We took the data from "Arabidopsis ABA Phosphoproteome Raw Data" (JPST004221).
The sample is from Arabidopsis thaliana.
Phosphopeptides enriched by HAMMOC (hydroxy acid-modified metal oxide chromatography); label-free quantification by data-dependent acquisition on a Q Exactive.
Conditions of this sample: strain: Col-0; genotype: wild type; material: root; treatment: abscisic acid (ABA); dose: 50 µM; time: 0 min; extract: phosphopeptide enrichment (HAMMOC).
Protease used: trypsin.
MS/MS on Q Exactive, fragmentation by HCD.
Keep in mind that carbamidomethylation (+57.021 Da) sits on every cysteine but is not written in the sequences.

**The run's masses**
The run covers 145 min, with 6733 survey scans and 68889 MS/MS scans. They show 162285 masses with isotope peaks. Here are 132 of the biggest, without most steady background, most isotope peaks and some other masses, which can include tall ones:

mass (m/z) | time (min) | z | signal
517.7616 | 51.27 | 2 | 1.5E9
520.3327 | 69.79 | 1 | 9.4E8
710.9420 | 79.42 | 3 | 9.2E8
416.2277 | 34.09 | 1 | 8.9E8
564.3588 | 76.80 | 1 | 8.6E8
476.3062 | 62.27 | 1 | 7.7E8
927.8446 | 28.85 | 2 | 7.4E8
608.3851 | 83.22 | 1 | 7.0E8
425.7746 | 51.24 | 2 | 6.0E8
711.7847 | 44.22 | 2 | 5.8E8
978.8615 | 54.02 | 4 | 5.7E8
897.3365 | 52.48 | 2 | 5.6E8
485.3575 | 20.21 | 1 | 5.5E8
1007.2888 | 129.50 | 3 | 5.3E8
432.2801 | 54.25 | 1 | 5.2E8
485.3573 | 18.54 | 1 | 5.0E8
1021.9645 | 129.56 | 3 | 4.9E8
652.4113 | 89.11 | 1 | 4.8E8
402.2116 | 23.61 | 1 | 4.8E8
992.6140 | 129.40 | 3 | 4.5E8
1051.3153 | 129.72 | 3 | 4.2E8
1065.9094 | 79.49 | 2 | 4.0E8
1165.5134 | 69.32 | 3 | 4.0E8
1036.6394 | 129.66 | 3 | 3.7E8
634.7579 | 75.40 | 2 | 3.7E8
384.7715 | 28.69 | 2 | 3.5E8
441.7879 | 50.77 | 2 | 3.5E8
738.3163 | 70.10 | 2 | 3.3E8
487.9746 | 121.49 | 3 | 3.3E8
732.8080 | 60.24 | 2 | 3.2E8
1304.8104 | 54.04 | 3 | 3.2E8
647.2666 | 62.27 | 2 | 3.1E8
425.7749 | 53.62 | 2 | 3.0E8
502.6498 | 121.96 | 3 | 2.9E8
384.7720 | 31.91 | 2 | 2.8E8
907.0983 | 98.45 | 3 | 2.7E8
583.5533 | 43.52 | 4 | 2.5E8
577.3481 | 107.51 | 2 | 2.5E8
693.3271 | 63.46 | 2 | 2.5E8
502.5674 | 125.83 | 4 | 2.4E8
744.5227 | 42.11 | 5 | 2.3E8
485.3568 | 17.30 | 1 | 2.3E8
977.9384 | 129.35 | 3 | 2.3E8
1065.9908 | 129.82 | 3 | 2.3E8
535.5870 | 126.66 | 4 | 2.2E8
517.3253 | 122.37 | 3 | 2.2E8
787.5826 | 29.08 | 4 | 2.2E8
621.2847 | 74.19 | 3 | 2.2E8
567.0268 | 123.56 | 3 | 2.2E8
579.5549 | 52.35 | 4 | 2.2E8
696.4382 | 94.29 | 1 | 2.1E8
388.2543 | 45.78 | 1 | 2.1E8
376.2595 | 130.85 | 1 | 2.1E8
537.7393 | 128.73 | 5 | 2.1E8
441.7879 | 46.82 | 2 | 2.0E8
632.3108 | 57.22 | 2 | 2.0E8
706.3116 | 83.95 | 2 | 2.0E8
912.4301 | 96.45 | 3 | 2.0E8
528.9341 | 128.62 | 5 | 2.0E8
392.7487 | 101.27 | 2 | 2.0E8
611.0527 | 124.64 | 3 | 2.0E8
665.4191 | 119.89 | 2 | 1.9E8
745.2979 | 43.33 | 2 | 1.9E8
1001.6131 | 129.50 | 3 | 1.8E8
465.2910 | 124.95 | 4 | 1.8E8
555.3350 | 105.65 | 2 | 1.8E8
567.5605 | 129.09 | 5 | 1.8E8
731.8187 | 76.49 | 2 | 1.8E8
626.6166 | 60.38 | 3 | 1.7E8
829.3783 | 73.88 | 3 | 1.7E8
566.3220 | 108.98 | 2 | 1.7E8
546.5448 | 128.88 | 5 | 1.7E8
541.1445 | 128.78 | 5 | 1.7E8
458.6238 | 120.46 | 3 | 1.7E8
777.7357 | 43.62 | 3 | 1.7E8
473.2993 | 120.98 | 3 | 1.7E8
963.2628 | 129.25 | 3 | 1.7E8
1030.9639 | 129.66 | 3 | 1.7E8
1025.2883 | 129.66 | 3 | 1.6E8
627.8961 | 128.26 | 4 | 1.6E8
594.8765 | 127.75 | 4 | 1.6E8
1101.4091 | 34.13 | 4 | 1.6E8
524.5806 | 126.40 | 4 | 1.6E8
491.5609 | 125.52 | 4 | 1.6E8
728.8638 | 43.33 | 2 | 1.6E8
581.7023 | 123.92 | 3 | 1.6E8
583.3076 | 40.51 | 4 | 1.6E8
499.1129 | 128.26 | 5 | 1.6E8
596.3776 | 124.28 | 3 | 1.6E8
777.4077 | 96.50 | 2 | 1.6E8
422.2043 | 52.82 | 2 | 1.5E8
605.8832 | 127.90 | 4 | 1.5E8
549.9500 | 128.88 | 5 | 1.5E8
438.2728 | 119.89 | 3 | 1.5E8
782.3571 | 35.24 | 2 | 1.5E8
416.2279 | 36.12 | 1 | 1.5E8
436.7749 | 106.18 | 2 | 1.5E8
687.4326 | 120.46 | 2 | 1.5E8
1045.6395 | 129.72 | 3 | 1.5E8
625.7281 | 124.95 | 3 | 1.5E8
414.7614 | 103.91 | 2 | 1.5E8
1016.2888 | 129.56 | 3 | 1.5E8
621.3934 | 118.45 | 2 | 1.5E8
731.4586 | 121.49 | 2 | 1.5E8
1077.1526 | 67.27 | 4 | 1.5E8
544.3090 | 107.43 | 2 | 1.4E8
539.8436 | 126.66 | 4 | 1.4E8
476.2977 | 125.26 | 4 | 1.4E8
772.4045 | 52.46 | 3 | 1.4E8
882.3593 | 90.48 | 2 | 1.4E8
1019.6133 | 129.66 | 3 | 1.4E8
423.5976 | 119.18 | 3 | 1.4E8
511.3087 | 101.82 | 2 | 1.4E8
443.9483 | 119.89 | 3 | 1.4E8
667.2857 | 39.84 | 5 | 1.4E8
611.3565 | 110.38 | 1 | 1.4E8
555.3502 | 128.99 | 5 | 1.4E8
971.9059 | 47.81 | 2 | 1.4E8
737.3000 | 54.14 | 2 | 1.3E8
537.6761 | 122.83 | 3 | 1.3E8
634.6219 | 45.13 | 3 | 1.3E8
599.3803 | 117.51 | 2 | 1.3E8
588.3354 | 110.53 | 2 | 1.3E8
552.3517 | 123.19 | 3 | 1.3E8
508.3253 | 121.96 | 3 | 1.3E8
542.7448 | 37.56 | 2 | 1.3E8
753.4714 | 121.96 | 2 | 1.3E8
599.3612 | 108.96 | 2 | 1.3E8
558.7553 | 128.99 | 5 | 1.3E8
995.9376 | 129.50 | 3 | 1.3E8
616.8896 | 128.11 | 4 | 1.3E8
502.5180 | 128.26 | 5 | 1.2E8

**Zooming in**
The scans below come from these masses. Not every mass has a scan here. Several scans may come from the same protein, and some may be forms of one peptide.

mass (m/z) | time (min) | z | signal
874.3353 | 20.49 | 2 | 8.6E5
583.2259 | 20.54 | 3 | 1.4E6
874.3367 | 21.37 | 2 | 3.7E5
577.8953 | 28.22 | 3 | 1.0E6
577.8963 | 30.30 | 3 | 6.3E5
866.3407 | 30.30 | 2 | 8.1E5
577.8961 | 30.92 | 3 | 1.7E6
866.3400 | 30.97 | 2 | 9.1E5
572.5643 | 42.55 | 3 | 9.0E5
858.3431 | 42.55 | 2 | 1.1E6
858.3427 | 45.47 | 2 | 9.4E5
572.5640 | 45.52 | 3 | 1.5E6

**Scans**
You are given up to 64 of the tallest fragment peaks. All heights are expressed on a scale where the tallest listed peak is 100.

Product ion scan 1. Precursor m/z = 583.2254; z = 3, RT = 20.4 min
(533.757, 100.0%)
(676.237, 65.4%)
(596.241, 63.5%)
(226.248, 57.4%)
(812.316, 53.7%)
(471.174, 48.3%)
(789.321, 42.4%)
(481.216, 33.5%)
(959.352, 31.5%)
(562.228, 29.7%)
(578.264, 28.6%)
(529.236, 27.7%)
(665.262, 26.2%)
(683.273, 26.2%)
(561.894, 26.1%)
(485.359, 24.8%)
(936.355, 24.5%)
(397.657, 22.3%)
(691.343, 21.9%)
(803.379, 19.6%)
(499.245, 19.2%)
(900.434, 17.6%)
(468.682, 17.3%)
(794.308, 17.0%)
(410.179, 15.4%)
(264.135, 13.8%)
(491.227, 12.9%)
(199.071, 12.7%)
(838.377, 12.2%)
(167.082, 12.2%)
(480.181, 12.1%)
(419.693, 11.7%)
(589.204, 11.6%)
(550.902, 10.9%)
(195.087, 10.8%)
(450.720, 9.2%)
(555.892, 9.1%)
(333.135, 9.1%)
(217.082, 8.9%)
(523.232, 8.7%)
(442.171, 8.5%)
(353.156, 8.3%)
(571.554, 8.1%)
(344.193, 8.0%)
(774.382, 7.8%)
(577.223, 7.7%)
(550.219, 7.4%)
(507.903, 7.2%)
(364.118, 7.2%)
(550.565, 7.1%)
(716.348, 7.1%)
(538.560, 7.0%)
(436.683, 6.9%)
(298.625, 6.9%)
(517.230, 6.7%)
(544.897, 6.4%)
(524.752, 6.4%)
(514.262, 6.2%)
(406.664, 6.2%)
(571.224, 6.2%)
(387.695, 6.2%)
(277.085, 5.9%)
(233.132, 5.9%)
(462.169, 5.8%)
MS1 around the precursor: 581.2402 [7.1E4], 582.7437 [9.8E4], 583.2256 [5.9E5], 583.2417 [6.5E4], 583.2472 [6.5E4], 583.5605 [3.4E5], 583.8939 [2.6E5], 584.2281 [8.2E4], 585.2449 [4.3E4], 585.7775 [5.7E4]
What each peak is: b2 195.09, internal SE-H2O 199.07, internal SE 217.08, internal EM[Oxidation] 277.09, b7 2+ 298.63, b8-H2O 2+ 333.14, y3-H3PO4 344.19, b4 353.16, internal SEM[Oxidation] 364.12, b9-H2O 2+ 397.66, b9 2+ 406.66, b5 410.18, y7-H3PO4 2+ 419.69, y7-CH4SO 2+ 436.68, y3 442.17, y7 2+ 468.68, b10-H2O 2+ 471.17, b10 2+ 480.18, b6 481.22, y4-H3PO4 491.23, precursor-H3PO4 3+ 550.57, precursor-H3PO4 3+ isotope 550.90, precursor-CH4SO 3+ 561.89, precursor-CH4SO 3+ isotope 562.23, precursor-H2O 3+ 577.22, y5-H3PO4 578.26, y4 589.20, b7 596.24, b8-H2O 665.26, y5 676.24, b8 683.27, y6-H3PO4 691.34, y6 789.32, b9-H2O 794.31, b9 812.32, y7-H3PO4 838.38, y7 936.36, b10 959.35
Peptide candidates: {"HGSAGADSEM[Oxidation]LSM[Oxidation]S[Phospho]QK": 0.99}

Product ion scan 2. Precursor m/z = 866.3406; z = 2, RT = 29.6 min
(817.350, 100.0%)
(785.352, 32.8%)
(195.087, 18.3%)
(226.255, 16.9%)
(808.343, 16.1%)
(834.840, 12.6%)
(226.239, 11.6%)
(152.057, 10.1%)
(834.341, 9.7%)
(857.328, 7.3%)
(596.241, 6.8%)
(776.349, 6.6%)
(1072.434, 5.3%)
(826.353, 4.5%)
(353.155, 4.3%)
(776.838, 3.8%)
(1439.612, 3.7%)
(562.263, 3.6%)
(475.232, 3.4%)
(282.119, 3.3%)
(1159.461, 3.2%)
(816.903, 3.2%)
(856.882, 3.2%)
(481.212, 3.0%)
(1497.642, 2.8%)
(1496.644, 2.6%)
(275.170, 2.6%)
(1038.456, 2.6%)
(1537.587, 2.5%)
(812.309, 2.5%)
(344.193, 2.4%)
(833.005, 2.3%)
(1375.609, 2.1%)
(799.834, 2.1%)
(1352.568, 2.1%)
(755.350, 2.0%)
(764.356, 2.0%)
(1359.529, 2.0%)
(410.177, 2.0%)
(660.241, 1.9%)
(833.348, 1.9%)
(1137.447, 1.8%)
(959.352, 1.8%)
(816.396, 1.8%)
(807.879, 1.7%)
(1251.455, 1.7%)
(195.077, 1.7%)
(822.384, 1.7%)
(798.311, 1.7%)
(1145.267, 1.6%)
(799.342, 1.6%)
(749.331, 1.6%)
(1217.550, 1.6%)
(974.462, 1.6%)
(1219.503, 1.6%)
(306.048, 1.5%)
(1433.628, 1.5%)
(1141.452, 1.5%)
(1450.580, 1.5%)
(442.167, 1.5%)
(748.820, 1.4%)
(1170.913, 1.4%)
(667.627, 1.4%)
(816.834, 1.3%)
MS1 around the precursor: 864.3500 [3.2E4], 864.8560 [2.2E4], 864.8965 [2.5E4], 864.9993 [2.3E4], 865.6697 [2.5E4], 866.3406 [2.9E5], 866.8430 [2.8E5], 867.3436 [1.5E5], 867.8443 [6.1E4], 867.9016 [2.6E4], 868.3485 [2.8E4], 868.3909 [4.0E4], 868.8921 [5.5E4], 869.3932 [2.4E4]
Relative to scan 1, this peptide measures about 15.99 Da lighter. The peaks in common include that scan's b2, b4, b5, b6, b7, b9, b10 and y3. Moved by the same mass: that scan's y5 to 660.24.
What each peak is: b2 195.09, y2 275.17, b3 282.12, y3-H3PO4 344.19, b4 353.16, b5 410.18, y3 442.17, y4-H3PO4 475.23, b6 481.21, y5-H3PO4 562.26, b7 596.24, y5 660.24, y15-H3PO4 2+ 748.82, b9 812.31, precursor-H3PO4 2+ 817.35, y7-H3PO4 822.38, precursor-CH4SO 2+ 834.34, precursor-CH4SO 2+ isotope 834.84, precursor-H2O 2+ 857.33, b10 959.35, y9-H3PO4 1038.46, b11 1072.43, b12-H2O 1141.45, b12 1159.46, y10 1251.46, y13-H3PO4 1352.57, b14-H3PO4 1359.53, y14-H3PO4 1439.61, y15-H3PO4 1496.64, y15-H3PO4 isotope 1497.64, y14 1537.59
Peptide candidates: {"HGSAGADSEM[Oxidation]LSMS[Phospho]QK": 0.99}

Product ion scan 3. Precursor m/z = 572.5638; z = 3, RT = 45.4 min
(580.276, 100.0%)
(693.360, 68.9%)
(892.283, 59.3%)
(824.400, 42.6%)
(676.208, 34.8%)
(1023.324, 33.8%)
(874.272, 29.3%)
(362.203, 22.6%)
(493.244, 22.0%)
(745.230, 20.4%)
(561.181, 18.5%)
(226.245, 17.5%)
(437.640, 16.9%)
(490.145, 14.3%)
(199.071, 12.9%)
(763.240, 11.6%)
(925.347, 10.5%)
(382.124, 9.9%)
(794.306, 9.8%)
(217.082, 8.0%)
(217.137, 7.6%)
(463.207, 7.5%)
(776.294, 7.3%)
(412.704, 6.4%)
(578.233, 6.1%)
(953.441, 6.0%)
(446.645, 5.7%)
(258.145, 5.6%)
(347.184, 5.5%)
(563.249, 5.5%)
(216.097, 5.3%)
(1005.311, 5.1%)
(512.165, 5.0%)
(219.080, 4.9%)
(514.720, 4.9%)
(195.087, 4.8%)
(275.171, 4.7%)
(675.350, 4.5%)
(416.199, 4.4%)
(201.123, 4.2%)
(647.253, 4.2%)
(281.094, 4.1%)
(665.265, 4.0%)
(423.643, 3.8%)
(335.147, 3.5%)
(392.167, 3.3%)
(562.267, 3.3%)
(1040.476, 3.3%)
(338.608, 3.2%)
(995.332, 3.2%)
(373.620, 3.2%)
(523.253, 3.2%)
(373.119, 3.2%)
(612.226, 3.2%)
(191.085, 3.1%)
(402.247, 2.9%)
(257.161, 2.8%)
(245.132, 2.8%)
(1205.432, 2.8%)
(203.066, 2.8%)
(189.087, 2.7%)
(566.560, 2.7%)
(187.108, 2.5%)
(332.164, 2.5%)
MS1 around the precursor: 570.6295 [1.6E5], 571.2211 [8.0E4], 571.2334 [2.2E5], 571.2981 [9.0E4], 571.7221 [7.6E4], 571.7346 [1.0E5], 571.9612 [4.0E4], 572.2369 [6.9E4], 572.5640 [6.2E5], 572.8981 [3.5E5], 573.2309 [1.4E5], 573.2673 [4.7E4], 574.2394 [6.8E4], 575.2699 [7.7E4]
What each peak is: internal SE-CO 189.09, internal SM-CO 191.09, b2 195.09, internal SE-H2O 199.07, internal LS 201.12, internal DS 203.07, internal SQ 216.10, internal SE 217.08, internal ML-CO 217.14, internal SM 219.08, internal ML 245.13, y2-H2O 257.16, y2-NH3 258.15, y2 275.17, b6 2+ 281.09, internal MLS 332.16, b4-H3PO4 335.15, b7 2+ 338.61, y6 2+ 347.18, y3 362.20, b8-H2O 2+ 373.12, b8 2+ 382.12, b5-H3PO4 392.17, y7 2+ 412.70, b9-H2O 2+ 437.64, b9 2+ 446.65, b6-H3PO4 463.21, b5 490.15, y4 493.24, b10 2+ 512.17, b6 561.18, y5-H2O 562.27, y5-NH3 563.25, precursor-H2O 3+ 566.56, b7-H3PO4 578.23, y5 580.28, b12 2+ 612.23, b8-H3PO4 665.27, y6-H2O 675.35, b7 676.21, y6 693.36, b8-H2O 745.23, b8 763.24, b9-H3PO4 794.31, y7 824.40, b9-H2O 874.27, b9 892.28, b10-H3PO4 925.35, y8 953.44, a10 995.33, b10-H2O 1005.31, b10 1023.32, y9 1040.48, b12-H2O 1205.43
Peptide candidates: {"HGS[Phospho]AGADSEMLSMSQK": 0.99}

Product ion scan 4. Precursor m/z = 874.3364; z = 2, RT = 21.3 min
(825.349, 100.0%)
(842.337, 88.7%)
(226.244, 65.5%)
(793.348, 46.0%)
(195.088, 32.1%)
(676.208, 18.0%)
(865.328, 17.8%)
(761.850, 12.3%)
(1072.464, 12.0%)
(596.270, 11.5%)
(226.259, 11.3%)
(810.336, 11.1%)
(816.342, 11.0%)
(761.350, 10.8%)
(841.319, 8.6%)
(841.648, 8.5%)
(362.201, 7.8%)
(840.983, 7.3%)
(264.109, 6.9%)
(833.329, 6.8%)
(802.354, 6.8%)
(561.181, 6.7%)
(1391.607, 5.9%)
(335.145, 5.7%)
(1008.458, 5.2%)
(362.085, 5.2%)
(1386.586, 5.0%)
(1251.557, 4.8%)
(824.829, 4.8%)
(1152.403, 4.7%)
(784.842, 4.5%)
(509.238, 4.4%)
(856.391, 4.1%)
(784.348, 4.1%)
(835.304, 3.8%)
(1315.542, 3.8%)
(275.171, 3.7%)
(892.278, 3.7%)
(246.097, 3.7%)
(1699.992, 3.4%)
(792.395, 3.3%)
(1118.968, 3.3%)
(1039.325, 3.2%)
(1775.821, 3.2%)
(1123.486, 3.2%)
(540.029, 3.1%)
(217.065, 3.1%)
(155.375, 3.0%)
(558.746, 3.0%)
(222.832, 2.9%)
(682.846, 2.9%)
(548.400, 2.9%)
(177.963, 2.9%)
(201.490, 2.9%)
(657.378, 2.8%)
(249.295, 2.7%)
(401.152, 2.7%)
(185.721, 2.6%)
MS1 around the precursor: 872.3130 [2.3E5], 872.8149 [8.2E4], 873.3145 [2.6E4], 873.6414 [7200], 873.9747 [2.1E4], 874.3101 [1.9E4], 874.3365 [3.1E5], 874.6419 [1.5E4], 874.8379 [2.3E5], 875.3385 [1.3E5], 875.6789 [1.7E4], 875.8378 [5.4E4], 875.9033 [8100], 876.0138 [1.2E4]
Against scan 3, this peptide measures about 31.99 Da heavier. Shared peaks include that scan's b2, b6, b7, b9, y2 and y3. Shifted by that mass: scan 3's y7 to 856.39, y9 to 1072.46.
What each peak is: b2 195.09, b3-H3PO4 264.11, y2 275.17, b4-H3PO4 335.15, b3 362.09, y3 362.20, y4 509.24, b6 561.18, y5 596.27, b7 676.21, y7-CH4SO 792.40, precursor-H3PO4 2+ 825.35, precursor-CH4SO 2+ 842.34, y7 856.39, precursor-H2O 2+ 865.33, b9 892.28, b10 1039.33, y9 1072.46, y10-CH4SO 1123.49, b11 1152.40, y12-CH4SO 1251.56, y12 1315.54, y13 1386.59
Peptide candidates: {"HGS[Phospho]AGADSEM[Oxidation]LSM[Oxidation]SQK": 0.99}

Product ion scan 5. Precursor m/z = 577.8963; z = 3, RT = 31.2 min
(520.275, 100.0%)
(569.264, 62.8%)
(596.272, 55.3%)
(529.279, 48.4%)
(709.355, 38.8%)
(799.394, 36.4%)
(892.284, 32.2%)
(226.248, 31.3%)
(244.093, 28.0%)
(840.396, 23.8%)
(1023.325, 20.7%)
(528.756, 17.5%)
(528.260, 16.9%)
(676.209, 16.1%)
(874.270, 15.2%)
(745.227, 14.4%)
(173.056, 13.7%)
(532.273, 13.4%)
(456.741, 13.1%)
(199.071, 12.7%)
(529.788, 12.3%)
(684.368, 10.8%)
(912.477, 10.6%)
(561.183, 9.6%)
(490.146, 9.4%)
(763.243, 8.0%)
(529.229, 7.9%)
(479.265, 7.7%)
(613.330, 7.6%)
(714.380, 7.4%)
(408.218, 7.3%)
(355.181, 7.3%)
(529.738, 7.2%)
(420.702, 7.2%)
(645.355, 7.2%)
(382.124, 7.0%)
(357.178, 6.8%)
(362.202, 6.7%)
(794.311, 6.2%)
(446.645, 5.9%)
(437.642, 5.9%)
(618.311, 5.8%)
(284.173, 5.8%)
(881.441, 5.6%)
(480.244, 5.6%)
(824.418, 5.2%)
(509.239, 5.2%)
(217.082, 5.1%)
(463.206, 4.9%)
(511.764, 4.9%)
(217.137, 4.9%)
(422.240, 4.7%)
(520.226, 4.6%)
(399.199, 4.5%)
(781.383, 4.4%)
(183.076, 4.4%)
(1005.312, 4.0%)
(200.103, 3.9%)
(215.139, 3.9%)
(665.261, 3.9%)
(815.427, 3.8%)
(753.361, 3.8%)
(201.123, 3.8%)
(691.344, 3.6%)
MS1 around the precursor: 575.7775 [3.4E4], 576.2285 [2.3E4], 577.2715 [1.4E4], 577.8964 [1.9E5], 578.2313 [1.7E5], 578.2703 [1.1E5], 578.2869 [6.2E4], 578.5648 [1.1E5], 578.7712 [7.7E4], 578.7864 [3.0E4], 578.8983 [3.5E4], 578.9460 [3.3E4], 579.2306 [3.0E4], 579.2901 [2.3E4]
Compared with scan 4, the neutral mass is about 15.99 Da lighter. Shared peaks include that scan's b6, b7, b9, y3, y4 and y5. Shifted by that mass: that scan's b10 to 1023.33, y7 to 840.40.
What each peak is: internal AGA 200.10, y6 2+ 355.18, y3 362.20, b8 2+ 382.12, y7 2+ 420.70, b9-H2O 2+ 437.64, b9 2+ 446.65, b6-H3PO4 463.21, b5 490.15, y4 509.24, y9-NH3 2+ 520.23, y5-CH4SO 532.27, b6 561.18, y5 596.27, y6-CH4SO 645.36, b8-H3PO4 665.26, b7 676.21, y6-H2O 691.34, y6 709.36, b8-H2O 745.23, b8 763.24, b9-H3PO4 794.31, y7 840.40, b9-H2O 874.27, b9 892.28, b10-H2O 1005.31, b10 1023.33
Peptide candidates: {"HGS[Phospho]AGADSEMLSM[Oxidation]SQK": 0.99}
Likely also present: DGAIDATIDHK [z=2] - b2 173.06, b3 244.09, y2 284.17, b4 357.18, y3 399.20, y5 613.33, y6 684.37, y7 799.39, y8 912.48

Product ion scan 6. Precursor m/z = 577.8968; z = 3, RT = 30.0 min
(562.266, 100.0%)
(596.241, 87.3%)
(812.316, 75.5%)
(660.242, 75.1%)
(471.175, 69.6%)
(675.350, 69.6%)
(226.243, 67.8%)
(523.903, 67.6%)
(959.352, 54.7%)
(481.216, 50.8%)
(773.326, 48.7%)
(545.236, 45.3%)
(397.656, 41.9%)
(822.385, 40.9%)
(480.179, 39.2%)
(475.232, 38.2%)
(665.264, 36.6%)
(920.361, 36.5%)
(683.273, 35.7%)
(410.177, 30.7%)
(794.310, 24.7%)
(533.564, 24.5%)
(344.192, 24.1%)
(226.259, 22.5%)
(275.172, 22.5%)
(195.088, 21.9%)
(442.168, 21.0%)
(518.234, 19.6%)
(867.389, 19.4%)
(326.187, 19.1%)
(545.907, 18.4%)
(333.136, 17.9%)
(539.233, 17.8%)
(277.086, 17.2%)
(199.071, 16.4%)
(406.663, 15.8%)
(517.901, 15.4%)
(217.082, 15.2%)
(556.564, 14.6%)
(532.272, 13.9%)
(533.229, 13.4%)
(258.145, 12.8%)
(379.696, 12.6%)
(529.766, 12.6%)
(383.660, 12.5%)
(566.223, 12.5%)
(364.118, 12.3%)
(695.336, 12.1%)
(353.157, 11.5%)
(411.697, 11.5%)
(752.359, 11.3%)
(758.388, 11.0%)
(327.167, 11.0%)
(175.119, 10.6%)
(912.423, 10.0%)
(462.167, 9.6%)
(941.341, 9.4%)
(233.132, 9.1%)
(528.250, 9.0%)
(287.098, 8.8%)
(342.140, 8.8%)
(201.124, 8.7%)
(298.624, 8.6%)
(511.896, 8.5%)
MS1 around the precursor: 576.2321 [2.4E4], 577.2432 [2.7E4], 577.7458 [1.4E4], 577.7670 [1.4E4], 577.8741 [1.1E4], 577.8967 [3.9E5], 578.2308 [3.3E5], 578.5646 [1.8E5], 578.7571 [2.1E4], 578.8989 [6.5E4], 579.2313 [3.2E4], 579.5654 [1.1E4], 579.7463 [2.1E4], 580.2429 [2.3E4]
Same neutral mass as scan 2, in a different charge state and at about the same time. Recurring here: scan 2's b5, b6, b7, b9, b10, y2, y3 and y5.
What each peak is: b2 195.09, internal SE-H2O 199.07, internal LS 201.12, internal SE 217.08, y2-NH3 258.15, y2 275.17, internal EM[Oxidation] 277.09, b7 2+ 298.62, b8-H2O 2+ 333.14, b8 2+ 342.14, y3-H3PO4 344.19, b4 353.16, internal SEM[Oxidation] 364.12, b9-H2O 2+ 397.66, b9 2+ 406.66, b5 410.18, y7-H3PO4 2+ 411.70, y3 442.17, b10-H2O 2+ 471.18, y4-H3PO4 475.23, b10 2+ 480.18, b6 481.22, precursor-H3PO4 3+ 545.24, precursor-CH4SO 3+ 556.56, y5-H3PO4 562.27, b7 596.24, y5 660.24, b8-H2O 665.26, y6-H3PO4 675.35, b8 683.27, y6 773.33, b9-H2O 794.31, b9 812.32, y7-H3PO4 822.39, y7 920.36, b10-H2O 941.34, b10 959.35
Peptide candidates: {"HGSAGADSEM[Oxidation]LSMS[Phospho]QK": 0.99}

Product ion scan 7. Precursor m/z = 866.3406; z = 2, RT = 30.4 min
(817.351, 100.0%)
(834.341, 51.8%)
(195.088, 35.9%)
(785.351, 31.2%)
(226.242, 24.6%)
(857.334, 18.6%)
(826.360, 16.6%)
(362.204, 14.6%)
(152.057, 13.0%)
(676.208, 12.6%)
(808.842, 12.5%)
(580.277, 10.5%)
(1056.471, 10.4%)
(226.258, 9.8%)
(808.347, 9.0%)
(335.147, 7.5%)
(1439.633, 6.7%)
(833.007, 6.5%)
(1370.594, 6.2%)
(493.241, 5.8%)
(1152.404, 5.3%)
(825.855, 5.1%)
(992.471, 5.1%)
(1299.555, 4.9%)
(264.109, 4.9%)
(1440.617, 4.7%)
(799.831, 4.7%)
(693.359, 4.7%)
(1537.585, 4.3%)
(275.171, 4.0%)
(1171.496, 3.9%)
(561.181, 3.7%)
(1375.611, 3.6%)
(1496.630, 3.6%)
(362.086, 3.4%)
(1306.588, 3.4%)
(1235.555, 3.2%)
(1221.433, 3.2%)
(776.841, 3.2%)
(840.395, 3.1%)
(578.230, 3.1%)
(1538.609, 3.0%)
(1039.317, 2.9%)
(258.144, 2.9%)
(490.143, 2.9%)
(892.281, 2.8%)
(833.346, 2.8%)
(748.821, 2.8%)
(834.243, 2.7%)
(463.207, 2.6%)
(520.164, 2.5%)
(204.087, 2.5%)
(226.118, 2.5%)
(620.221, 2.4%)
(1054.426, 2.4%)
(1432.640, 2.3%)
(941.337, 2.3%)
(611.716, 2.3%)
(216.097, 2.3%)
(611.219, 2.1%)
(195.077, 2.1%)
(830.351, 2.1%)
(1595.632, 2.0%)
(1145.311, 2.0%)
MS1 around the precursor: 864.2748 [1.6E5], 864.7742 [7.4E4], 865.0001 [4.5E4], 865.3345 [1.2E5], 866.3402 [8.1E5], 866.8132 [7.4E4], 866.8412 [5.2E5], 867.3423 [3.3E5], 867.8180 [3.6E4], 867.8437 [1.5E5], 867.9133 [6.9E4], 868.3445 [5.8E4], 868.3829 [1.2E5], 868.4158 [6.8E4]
The same precursor as scan 2. A modification may sit on another residue here, which would move the fragments between the two sites. Shared peaks include that scan's b2, y2 and y14.
What each peak is: b2 195.09, internal SQ 216.10, y2-NH3 258.14, b3-H3PO4 264.11, y2 275.17, b4-H3PO4 335.15, b3 362.09, y3 362.20, b6-H3PO4 463.21, b5 490.14, y4 493.24, b10 2+ 520.16, b6 561.18, b7-H3PO4 578.23, y5 580.28, b12-H2O 2+ 611.22, b12-H2O 2+ isotope 611.72, b12 2+ 620.22, b7 676.21, y6 693.36, y15-H3PO4 2+ 748.82, precursor-H3PO4 2+ 817.35, precursor-CH4SO 2+ 834.34, y7 840.40, precursor-H2O 2+ 857.33, b9 892.28, b10-H3PO4 941.34, y9-CH4SO 992.47, b10 1039.32, b11-H3PO4 1054.43, y9 1056.47, b11 1152.40, y10 1171.50, b12-H2O 1221.43, y12-CH4SO 1235.56, y12 1299.56, y13-CH4SO 1306.59, y13 1370.59, y15-H3PO4 1496.63, y14 1537.59
Peptide candidates: {"HGS[Phospho]AGADSEM[Oxidation]LSMSQK": 0.99}

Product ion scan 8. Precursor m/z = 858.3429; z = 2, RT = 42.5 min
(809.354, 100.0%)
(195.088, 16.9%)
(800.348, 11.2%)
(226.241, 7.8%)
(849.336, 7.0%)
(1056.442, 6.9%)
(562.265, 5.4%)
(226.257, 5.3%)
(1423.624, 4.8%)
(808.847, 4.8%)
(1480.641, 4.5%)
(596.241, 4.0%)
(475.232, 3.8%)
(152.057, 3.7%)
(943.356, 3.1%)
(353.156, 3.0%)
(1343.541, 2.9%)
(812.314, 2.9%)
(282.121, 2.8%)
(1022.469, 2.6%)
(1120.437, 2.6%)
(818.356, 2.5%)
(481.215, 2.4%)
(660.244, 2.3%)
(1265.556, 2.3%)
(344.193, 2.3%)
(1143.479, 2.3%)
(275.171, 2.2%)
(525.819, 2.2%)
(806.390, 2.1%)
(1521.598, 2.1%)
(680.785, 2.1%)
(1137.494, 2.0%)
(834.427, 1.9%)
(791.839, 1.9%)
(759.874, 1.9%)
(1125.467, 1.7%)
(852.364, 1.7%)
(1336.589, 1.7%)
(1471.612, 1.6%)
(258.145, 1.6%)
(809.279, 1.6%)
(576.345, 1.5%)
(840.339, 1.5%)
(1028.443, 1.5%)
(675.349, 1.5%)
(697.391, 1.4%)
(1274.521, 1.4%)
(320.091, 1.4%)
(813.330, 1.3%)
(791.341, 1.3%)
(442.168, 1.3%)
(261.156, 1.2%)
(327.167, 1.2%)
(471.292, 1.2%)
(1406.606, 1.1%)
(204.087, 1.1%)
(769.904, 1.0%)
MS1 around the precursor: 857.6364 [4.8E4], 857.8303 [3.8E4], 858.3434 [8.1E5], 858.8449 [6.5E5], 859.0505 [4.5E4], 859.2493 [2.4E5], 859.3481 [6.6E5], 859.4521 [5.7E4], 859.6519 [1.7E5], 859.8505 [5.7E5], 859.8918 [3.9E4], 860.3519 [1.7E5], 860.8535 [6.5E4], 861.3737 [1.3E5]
Against scan 2, the neutral mass is about 16.00 Da lighter. Recurring here: scan 2's b3, b4, b6, b7, b9, y2, y3 and y5. Shifted by that mass: that scan's b10 to 943.36, b11 to 1056.44, b12 to 1143.48, y14 to 1521.60.
What each peak is: b2 195.09, y2-NH3 258.15, y2 275.17, b3 282.12, y3-H3PO4 344.19, b4 353.16, y3 442.17, y4-H3PO4 475.23, b6 481.22, y5-H3PO4 562.27, b7 596.24, y5 660.24, y6-H3PO4 675.35, y7-H3PO4 806.39, precursor-H3PO4 2+ 809.35, b9 812.31, precursor-H2O 2+ 849.34, b10 943.36, y9-H3PO4 1022.47, a11 1028.44, b11 1056.44, y9 1120.44, b12-H2O 1125.47, y10-H3PO4 1137.49, b12 1143.48, y12-H3PO4 1265.56, b13 1274.52, y13-H3PO4 1336.59, b14-H3PO4 1343.54, y14-H3PO4 1423.62, b15-H3PO4 1471.61, y15-H3PO4 1480.64, y14 1521.60
Peptide candidates: {"HGSAGADSEMLSMS[Phospho]QK": 0.99}

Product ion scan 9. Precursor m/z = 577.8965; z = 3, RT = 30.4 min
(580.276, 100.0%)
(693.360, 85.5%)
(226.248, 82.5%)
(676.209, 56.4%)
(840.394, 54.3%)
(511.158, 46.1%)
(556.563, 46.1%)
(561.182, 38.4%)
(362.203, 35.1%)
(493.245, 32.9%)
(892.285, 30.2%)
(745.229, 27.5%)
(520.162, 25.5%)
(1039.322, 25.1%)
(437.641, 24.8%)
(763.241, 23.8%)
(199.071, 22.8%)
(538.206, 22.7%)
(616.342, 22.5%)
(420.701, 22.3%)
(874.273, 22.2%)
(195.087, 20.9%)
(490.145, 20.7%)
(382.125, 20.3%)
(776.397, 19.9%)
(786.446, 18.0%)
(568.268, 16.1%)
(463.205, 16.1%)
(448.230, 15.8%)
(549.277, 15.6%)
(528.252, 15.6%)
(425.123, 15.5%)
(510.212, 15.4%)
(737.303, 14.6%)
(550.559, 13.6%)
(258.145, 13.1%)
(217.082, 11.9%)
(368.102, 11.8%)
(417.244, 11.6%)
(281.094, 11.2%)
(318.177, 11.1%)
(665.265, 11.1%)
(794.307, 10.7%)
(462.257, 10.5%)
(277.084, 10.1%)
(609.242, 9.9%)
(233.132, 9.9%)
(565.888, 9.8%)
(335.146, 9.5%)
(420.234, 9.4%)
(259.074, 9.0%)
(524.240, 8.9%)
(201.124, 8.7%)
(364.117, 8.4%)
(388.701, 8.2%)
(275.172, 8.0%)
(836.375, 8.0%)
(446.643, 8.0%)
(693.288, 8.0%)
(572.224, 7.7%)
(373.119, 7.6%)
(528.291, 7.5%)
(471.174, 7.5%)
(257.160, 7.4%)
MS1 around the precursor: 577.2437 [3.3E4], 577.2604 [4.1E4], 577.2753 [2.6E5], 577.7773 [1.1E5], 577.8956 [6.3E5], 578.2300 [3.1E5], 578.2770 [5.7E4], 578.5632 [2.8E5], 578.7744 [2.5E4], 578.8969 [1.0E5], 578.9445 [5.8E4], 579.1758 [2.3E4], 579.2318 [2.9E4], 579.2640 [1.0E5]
Same precursor as scan 5. A modification may sit on another residue here, which would move the fragments between the two sites. Recurring here: scan 5's b7, b8, b8 2+, b9, b9 2+, y3, y7 and y7 2+.
What each peak is: b2 195.09, internal SE-H2O 199.07, internal LS 201.12, internal SE 217.08, y2-H2O 257.16, y2-NH3 258.15, internal EM[Oxidation]-H2O 259.07, y2 275.17, internal EM[Oxidation] 277.08, b6 2+ 281.09, b4-H3PO4 335.15, y3 362.20, internal SEM[Oxidation] 364.12, b8-H2O 2+ 373.12, b8 2+ 382.13, y7-CH4SO 2+ 388.70, y7 2+ 420.70, b9-H2O 2+ 437.64, b9 2+ 446.64, b6-H3PO4 463.21, b10-H3PO4 2+ 471.17, b5 490.15, y4 493.25, b10-H2O 2+ 511.16, b10 2+ 520.16, precursor-CH4SO 3+ 556.56, b6 561.18, precursor-NH3 3+ 572.22, y5 580.28, b8-H3PO4 665.27, b7 676.21, y6 693.36, b8-H2O 745.23, b8 763.24, y7-CH4SO 776.40, b9-H3PO4 794.31, y7 840.39, b9-H2O 874.27, b9 892.29, b10 1039.32
Peptide candidates: {"HGS[Phospho]AGADSEM[Oxidation]LSMSQK": 0.99}

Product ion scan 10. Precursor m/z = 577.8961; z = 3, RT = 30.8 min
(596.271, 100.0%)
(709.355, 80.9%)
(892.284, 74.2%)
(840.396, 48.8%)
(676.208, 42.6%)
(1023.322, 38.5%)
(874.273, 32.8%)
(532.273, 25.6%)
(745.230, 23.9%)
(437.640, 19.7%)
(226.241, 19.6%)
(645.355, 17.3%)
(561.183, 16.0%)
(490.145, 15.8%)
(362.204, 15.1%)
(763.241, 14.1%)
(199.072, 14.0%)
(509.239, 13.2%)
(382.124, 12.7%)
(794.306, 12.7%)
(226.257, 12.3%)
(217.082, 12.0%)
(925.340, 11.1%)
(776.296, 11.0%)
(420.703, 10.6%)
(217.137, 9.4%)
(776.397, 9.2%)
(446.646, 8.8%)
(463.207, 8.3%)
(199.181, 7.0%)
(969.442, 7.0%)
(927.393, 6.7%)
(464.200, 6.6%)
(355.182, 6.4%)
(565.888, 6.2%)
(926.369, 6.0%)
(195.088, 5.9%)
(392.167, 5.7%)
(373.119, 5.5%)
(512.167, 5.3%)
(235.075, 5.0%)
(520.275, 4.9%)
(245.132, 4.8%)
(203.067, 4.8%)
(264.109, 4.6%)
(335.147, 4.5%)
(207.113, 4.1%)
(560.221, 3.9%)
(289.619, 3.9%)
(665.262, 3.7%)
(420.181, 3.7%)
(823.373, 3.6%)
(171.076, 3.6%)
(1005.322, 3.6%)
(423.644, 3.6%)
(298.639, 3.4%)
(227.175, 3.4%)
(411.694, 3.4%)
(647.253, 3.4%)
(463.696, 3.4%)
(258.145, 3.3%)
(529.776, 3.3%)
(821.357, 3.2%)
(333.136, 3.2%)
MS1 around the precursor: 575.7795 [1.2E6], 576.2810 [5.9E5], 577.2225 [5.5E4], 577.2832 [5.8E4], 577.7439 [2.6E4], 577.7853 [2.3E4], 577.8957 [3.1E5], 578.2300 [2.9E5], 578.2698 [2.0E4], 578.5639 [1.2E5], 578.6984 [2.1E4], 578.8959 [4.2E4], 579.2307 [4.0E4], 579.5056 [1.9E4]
The same neutral mass as scan 7, at another charge and at about the same time. A modification may sit on another residue here, which would move the fragments between the two sites. Recurring here: that scan's b2, b5, b6, b7, b9, y3 and y7.
What each peak is: b2 195.09, internal SE-H2O 199.07, internal DS 203.07, internal SE 217.08, internal ML-CO 217.14, internal SM[Oxidation] 235.08, internal ML 245.13, y2-NH3 258.15, b3-H3PO4 264.11, b7-H3PO4 2+ 289.62, y5 2+ 298.64, b8-H3PO4 2+ 333.14, b4-H3PO4 335.15, y6 2+ 355.18, y3 362.20, b8-H2O 2+ 373.12, b8 2+ 382.12, b5-H3PO4 392.17, y7-H2O 2+ 411.69, y7 2+ 420.70, b9-H2O 2+ 437.64, b9 2+ 446.65, b6-H3PO4 463.21, b5 490.15, y4 509.24, b10 2+ 512.17, y5-CH4SO 532.27, b6 561.18, y5 596.27, y6-CH4SO 645.36, b8-H3PO4 665.26, b7 676.21, y6 709.36, b8-H2O 745.23, b8 763.24, y7-CH4SO 776.40, b9-H3PO4 794.31, y7-NH3 823.37, y7 840.40, b9-H2O 874.27, b9 892.28, b10-H3PO4 925.34, y8 969.44, b10-H2O 1005.32, b10 1023.32
Peptide candidates: {"HGS[Phospho]AGADSEMLSM[Oxidation]SQK": 0.99}

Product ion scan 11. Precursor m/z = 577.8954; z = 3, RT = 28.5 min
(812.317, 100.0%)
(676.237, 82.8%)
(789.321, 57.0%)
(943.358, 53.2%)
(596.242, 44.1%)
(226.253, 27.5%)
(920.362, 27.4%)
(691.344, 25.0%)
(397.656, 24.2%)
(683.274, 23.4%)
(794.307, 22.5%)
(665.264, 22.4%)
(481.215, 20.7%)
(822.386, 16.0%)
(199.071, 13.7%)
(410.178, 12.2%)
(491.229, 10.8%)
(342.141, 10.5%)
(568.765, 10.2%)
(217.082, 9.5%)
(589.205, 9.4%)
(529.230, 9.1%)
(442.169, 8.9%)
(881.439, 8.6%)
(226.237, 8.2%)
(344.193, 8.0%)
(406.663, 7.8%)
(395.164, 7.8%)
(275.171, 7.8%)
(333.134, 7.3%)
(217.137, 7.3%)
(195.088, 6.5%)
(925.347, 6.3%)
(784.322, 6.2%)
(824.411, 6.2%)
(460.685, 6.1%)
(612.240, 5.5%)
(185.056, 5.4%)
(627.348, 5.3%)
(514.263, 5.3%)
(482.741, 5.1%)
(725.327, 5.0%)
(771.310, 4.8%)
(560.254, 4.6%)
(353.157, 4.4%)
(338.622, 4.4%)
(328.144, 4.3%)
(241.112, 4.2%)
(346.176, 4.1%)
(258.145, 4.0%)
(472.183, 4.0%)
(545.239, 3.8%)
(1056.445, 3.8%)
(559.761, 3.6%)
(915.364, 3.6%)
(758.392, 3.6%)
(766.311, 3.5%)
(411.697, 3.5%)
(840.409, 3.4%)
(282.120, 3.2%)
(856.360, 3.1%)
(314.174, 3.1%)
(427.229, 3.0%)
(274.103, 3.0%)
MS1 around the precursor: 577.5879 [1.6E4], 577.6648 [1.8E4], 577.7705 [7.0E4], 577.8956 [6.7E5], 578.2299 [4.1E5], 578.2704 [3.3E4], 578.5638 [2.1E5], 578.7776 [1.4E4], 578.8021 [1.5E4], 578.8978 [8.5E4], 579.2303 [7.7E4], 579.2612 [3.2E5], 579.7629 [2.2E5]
Same neutral mass as scan 2, in a different charge state. A modification may sit on another residue here, which would move the fragments between the two sites. The peaks in common include scan 2's b3, b4, b5, b6, b7, b9, y2 and y3.
What each peak is: b2 195.09, internal SE-H2O 199.07, internal SE 217.08, b6 2+ 241.11, y2-NH3 258.15, internal ADS 274.10, y2 275.17, b3 282.12, b8-H2O 2+ 333.13, y5 2+ 338.62, b8 2+ 342.14, y3-H3PO4 344.19, y6-H3PO4 2+ 346.18, b4 353.16, y6 2+ 395.16, b9-H2O 2+ 397.66, b9 2+ 406.66, b5 410.18, y7-H3PO4 2+ 411.70, y3 442.17, y7 2+ 460.69, b10 2+ 472.18, b6 481.22, y4-H3PO4 491.23, precursor-H3PO4 3+ 545.24, y4 589.21, b7 596.24, y5-CH4SO 612.24, b8-H2O 665.26, y5 676.24, b8 683.27, y6-H3PO4 691.34, y6-CH4SO 725.33, y6-H2O 771.31, a9 784.32, y6 789.32, b9-H2O 794.31, b9 812.32, y7-H3PO4 822.39, y7-CH4SO 856.36, a10 915.36, y7 920.36, b10-H2O 925.35, b10 943.36, b11 1056.45
Peptide candidates: {"HGSAGADSEMLSM[Oxidation]S[Phospho]QK": 0.99}

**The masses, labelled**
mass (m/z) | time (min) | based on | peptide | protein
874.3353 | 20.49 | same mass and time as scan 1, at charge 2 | HGSAGADSEM[Oxidation]LSM[Oxidation]S[Phospho]QK | ALA1
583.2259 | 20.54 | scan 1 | HGSAGADSEM[Oxidation]LSM[Oxidation]S[Phospho]QK | ALA1
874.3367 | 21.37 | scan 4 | HGS[Phospho]AGADSEM[Oxidation]LSM[Oxidation]SQK | ALA1
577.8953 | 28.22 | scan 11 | HGSAGADSEMLSM[Oxidation]S[Phospho]QK | ALA1
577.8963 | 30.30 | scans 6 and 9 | HGS[Phospho]AGADSEM[Oxidation]LSMSQK | ALA1
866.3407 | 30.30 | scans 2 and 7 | HGS[Phospho]AGADSEM[Oxidation]LSMSQK | ALA1
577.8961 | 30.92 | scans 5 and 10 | HGS[Phospho]AGADSEMLSM[Oxidation]SQK | ALA1
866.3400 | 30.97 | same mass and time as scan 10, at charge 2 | HGS[Phospho]AGADSEMLSM[Oxidation]SQK | ALA1
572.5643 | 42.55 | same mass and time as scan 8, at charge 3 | HGSAGADSEMLSMS[Phospho]QK | ALA1
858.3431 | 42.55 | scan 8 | HGSAGADSEMLSMS[Phospho]QK | ALA1
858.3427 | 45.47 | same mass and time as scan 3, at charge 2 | HGS[Phospho]AGADSEMLSMSQK | ALA1
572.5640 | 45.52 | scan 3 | HGS[Phospho]AGADSEMLSMSQK | ALA1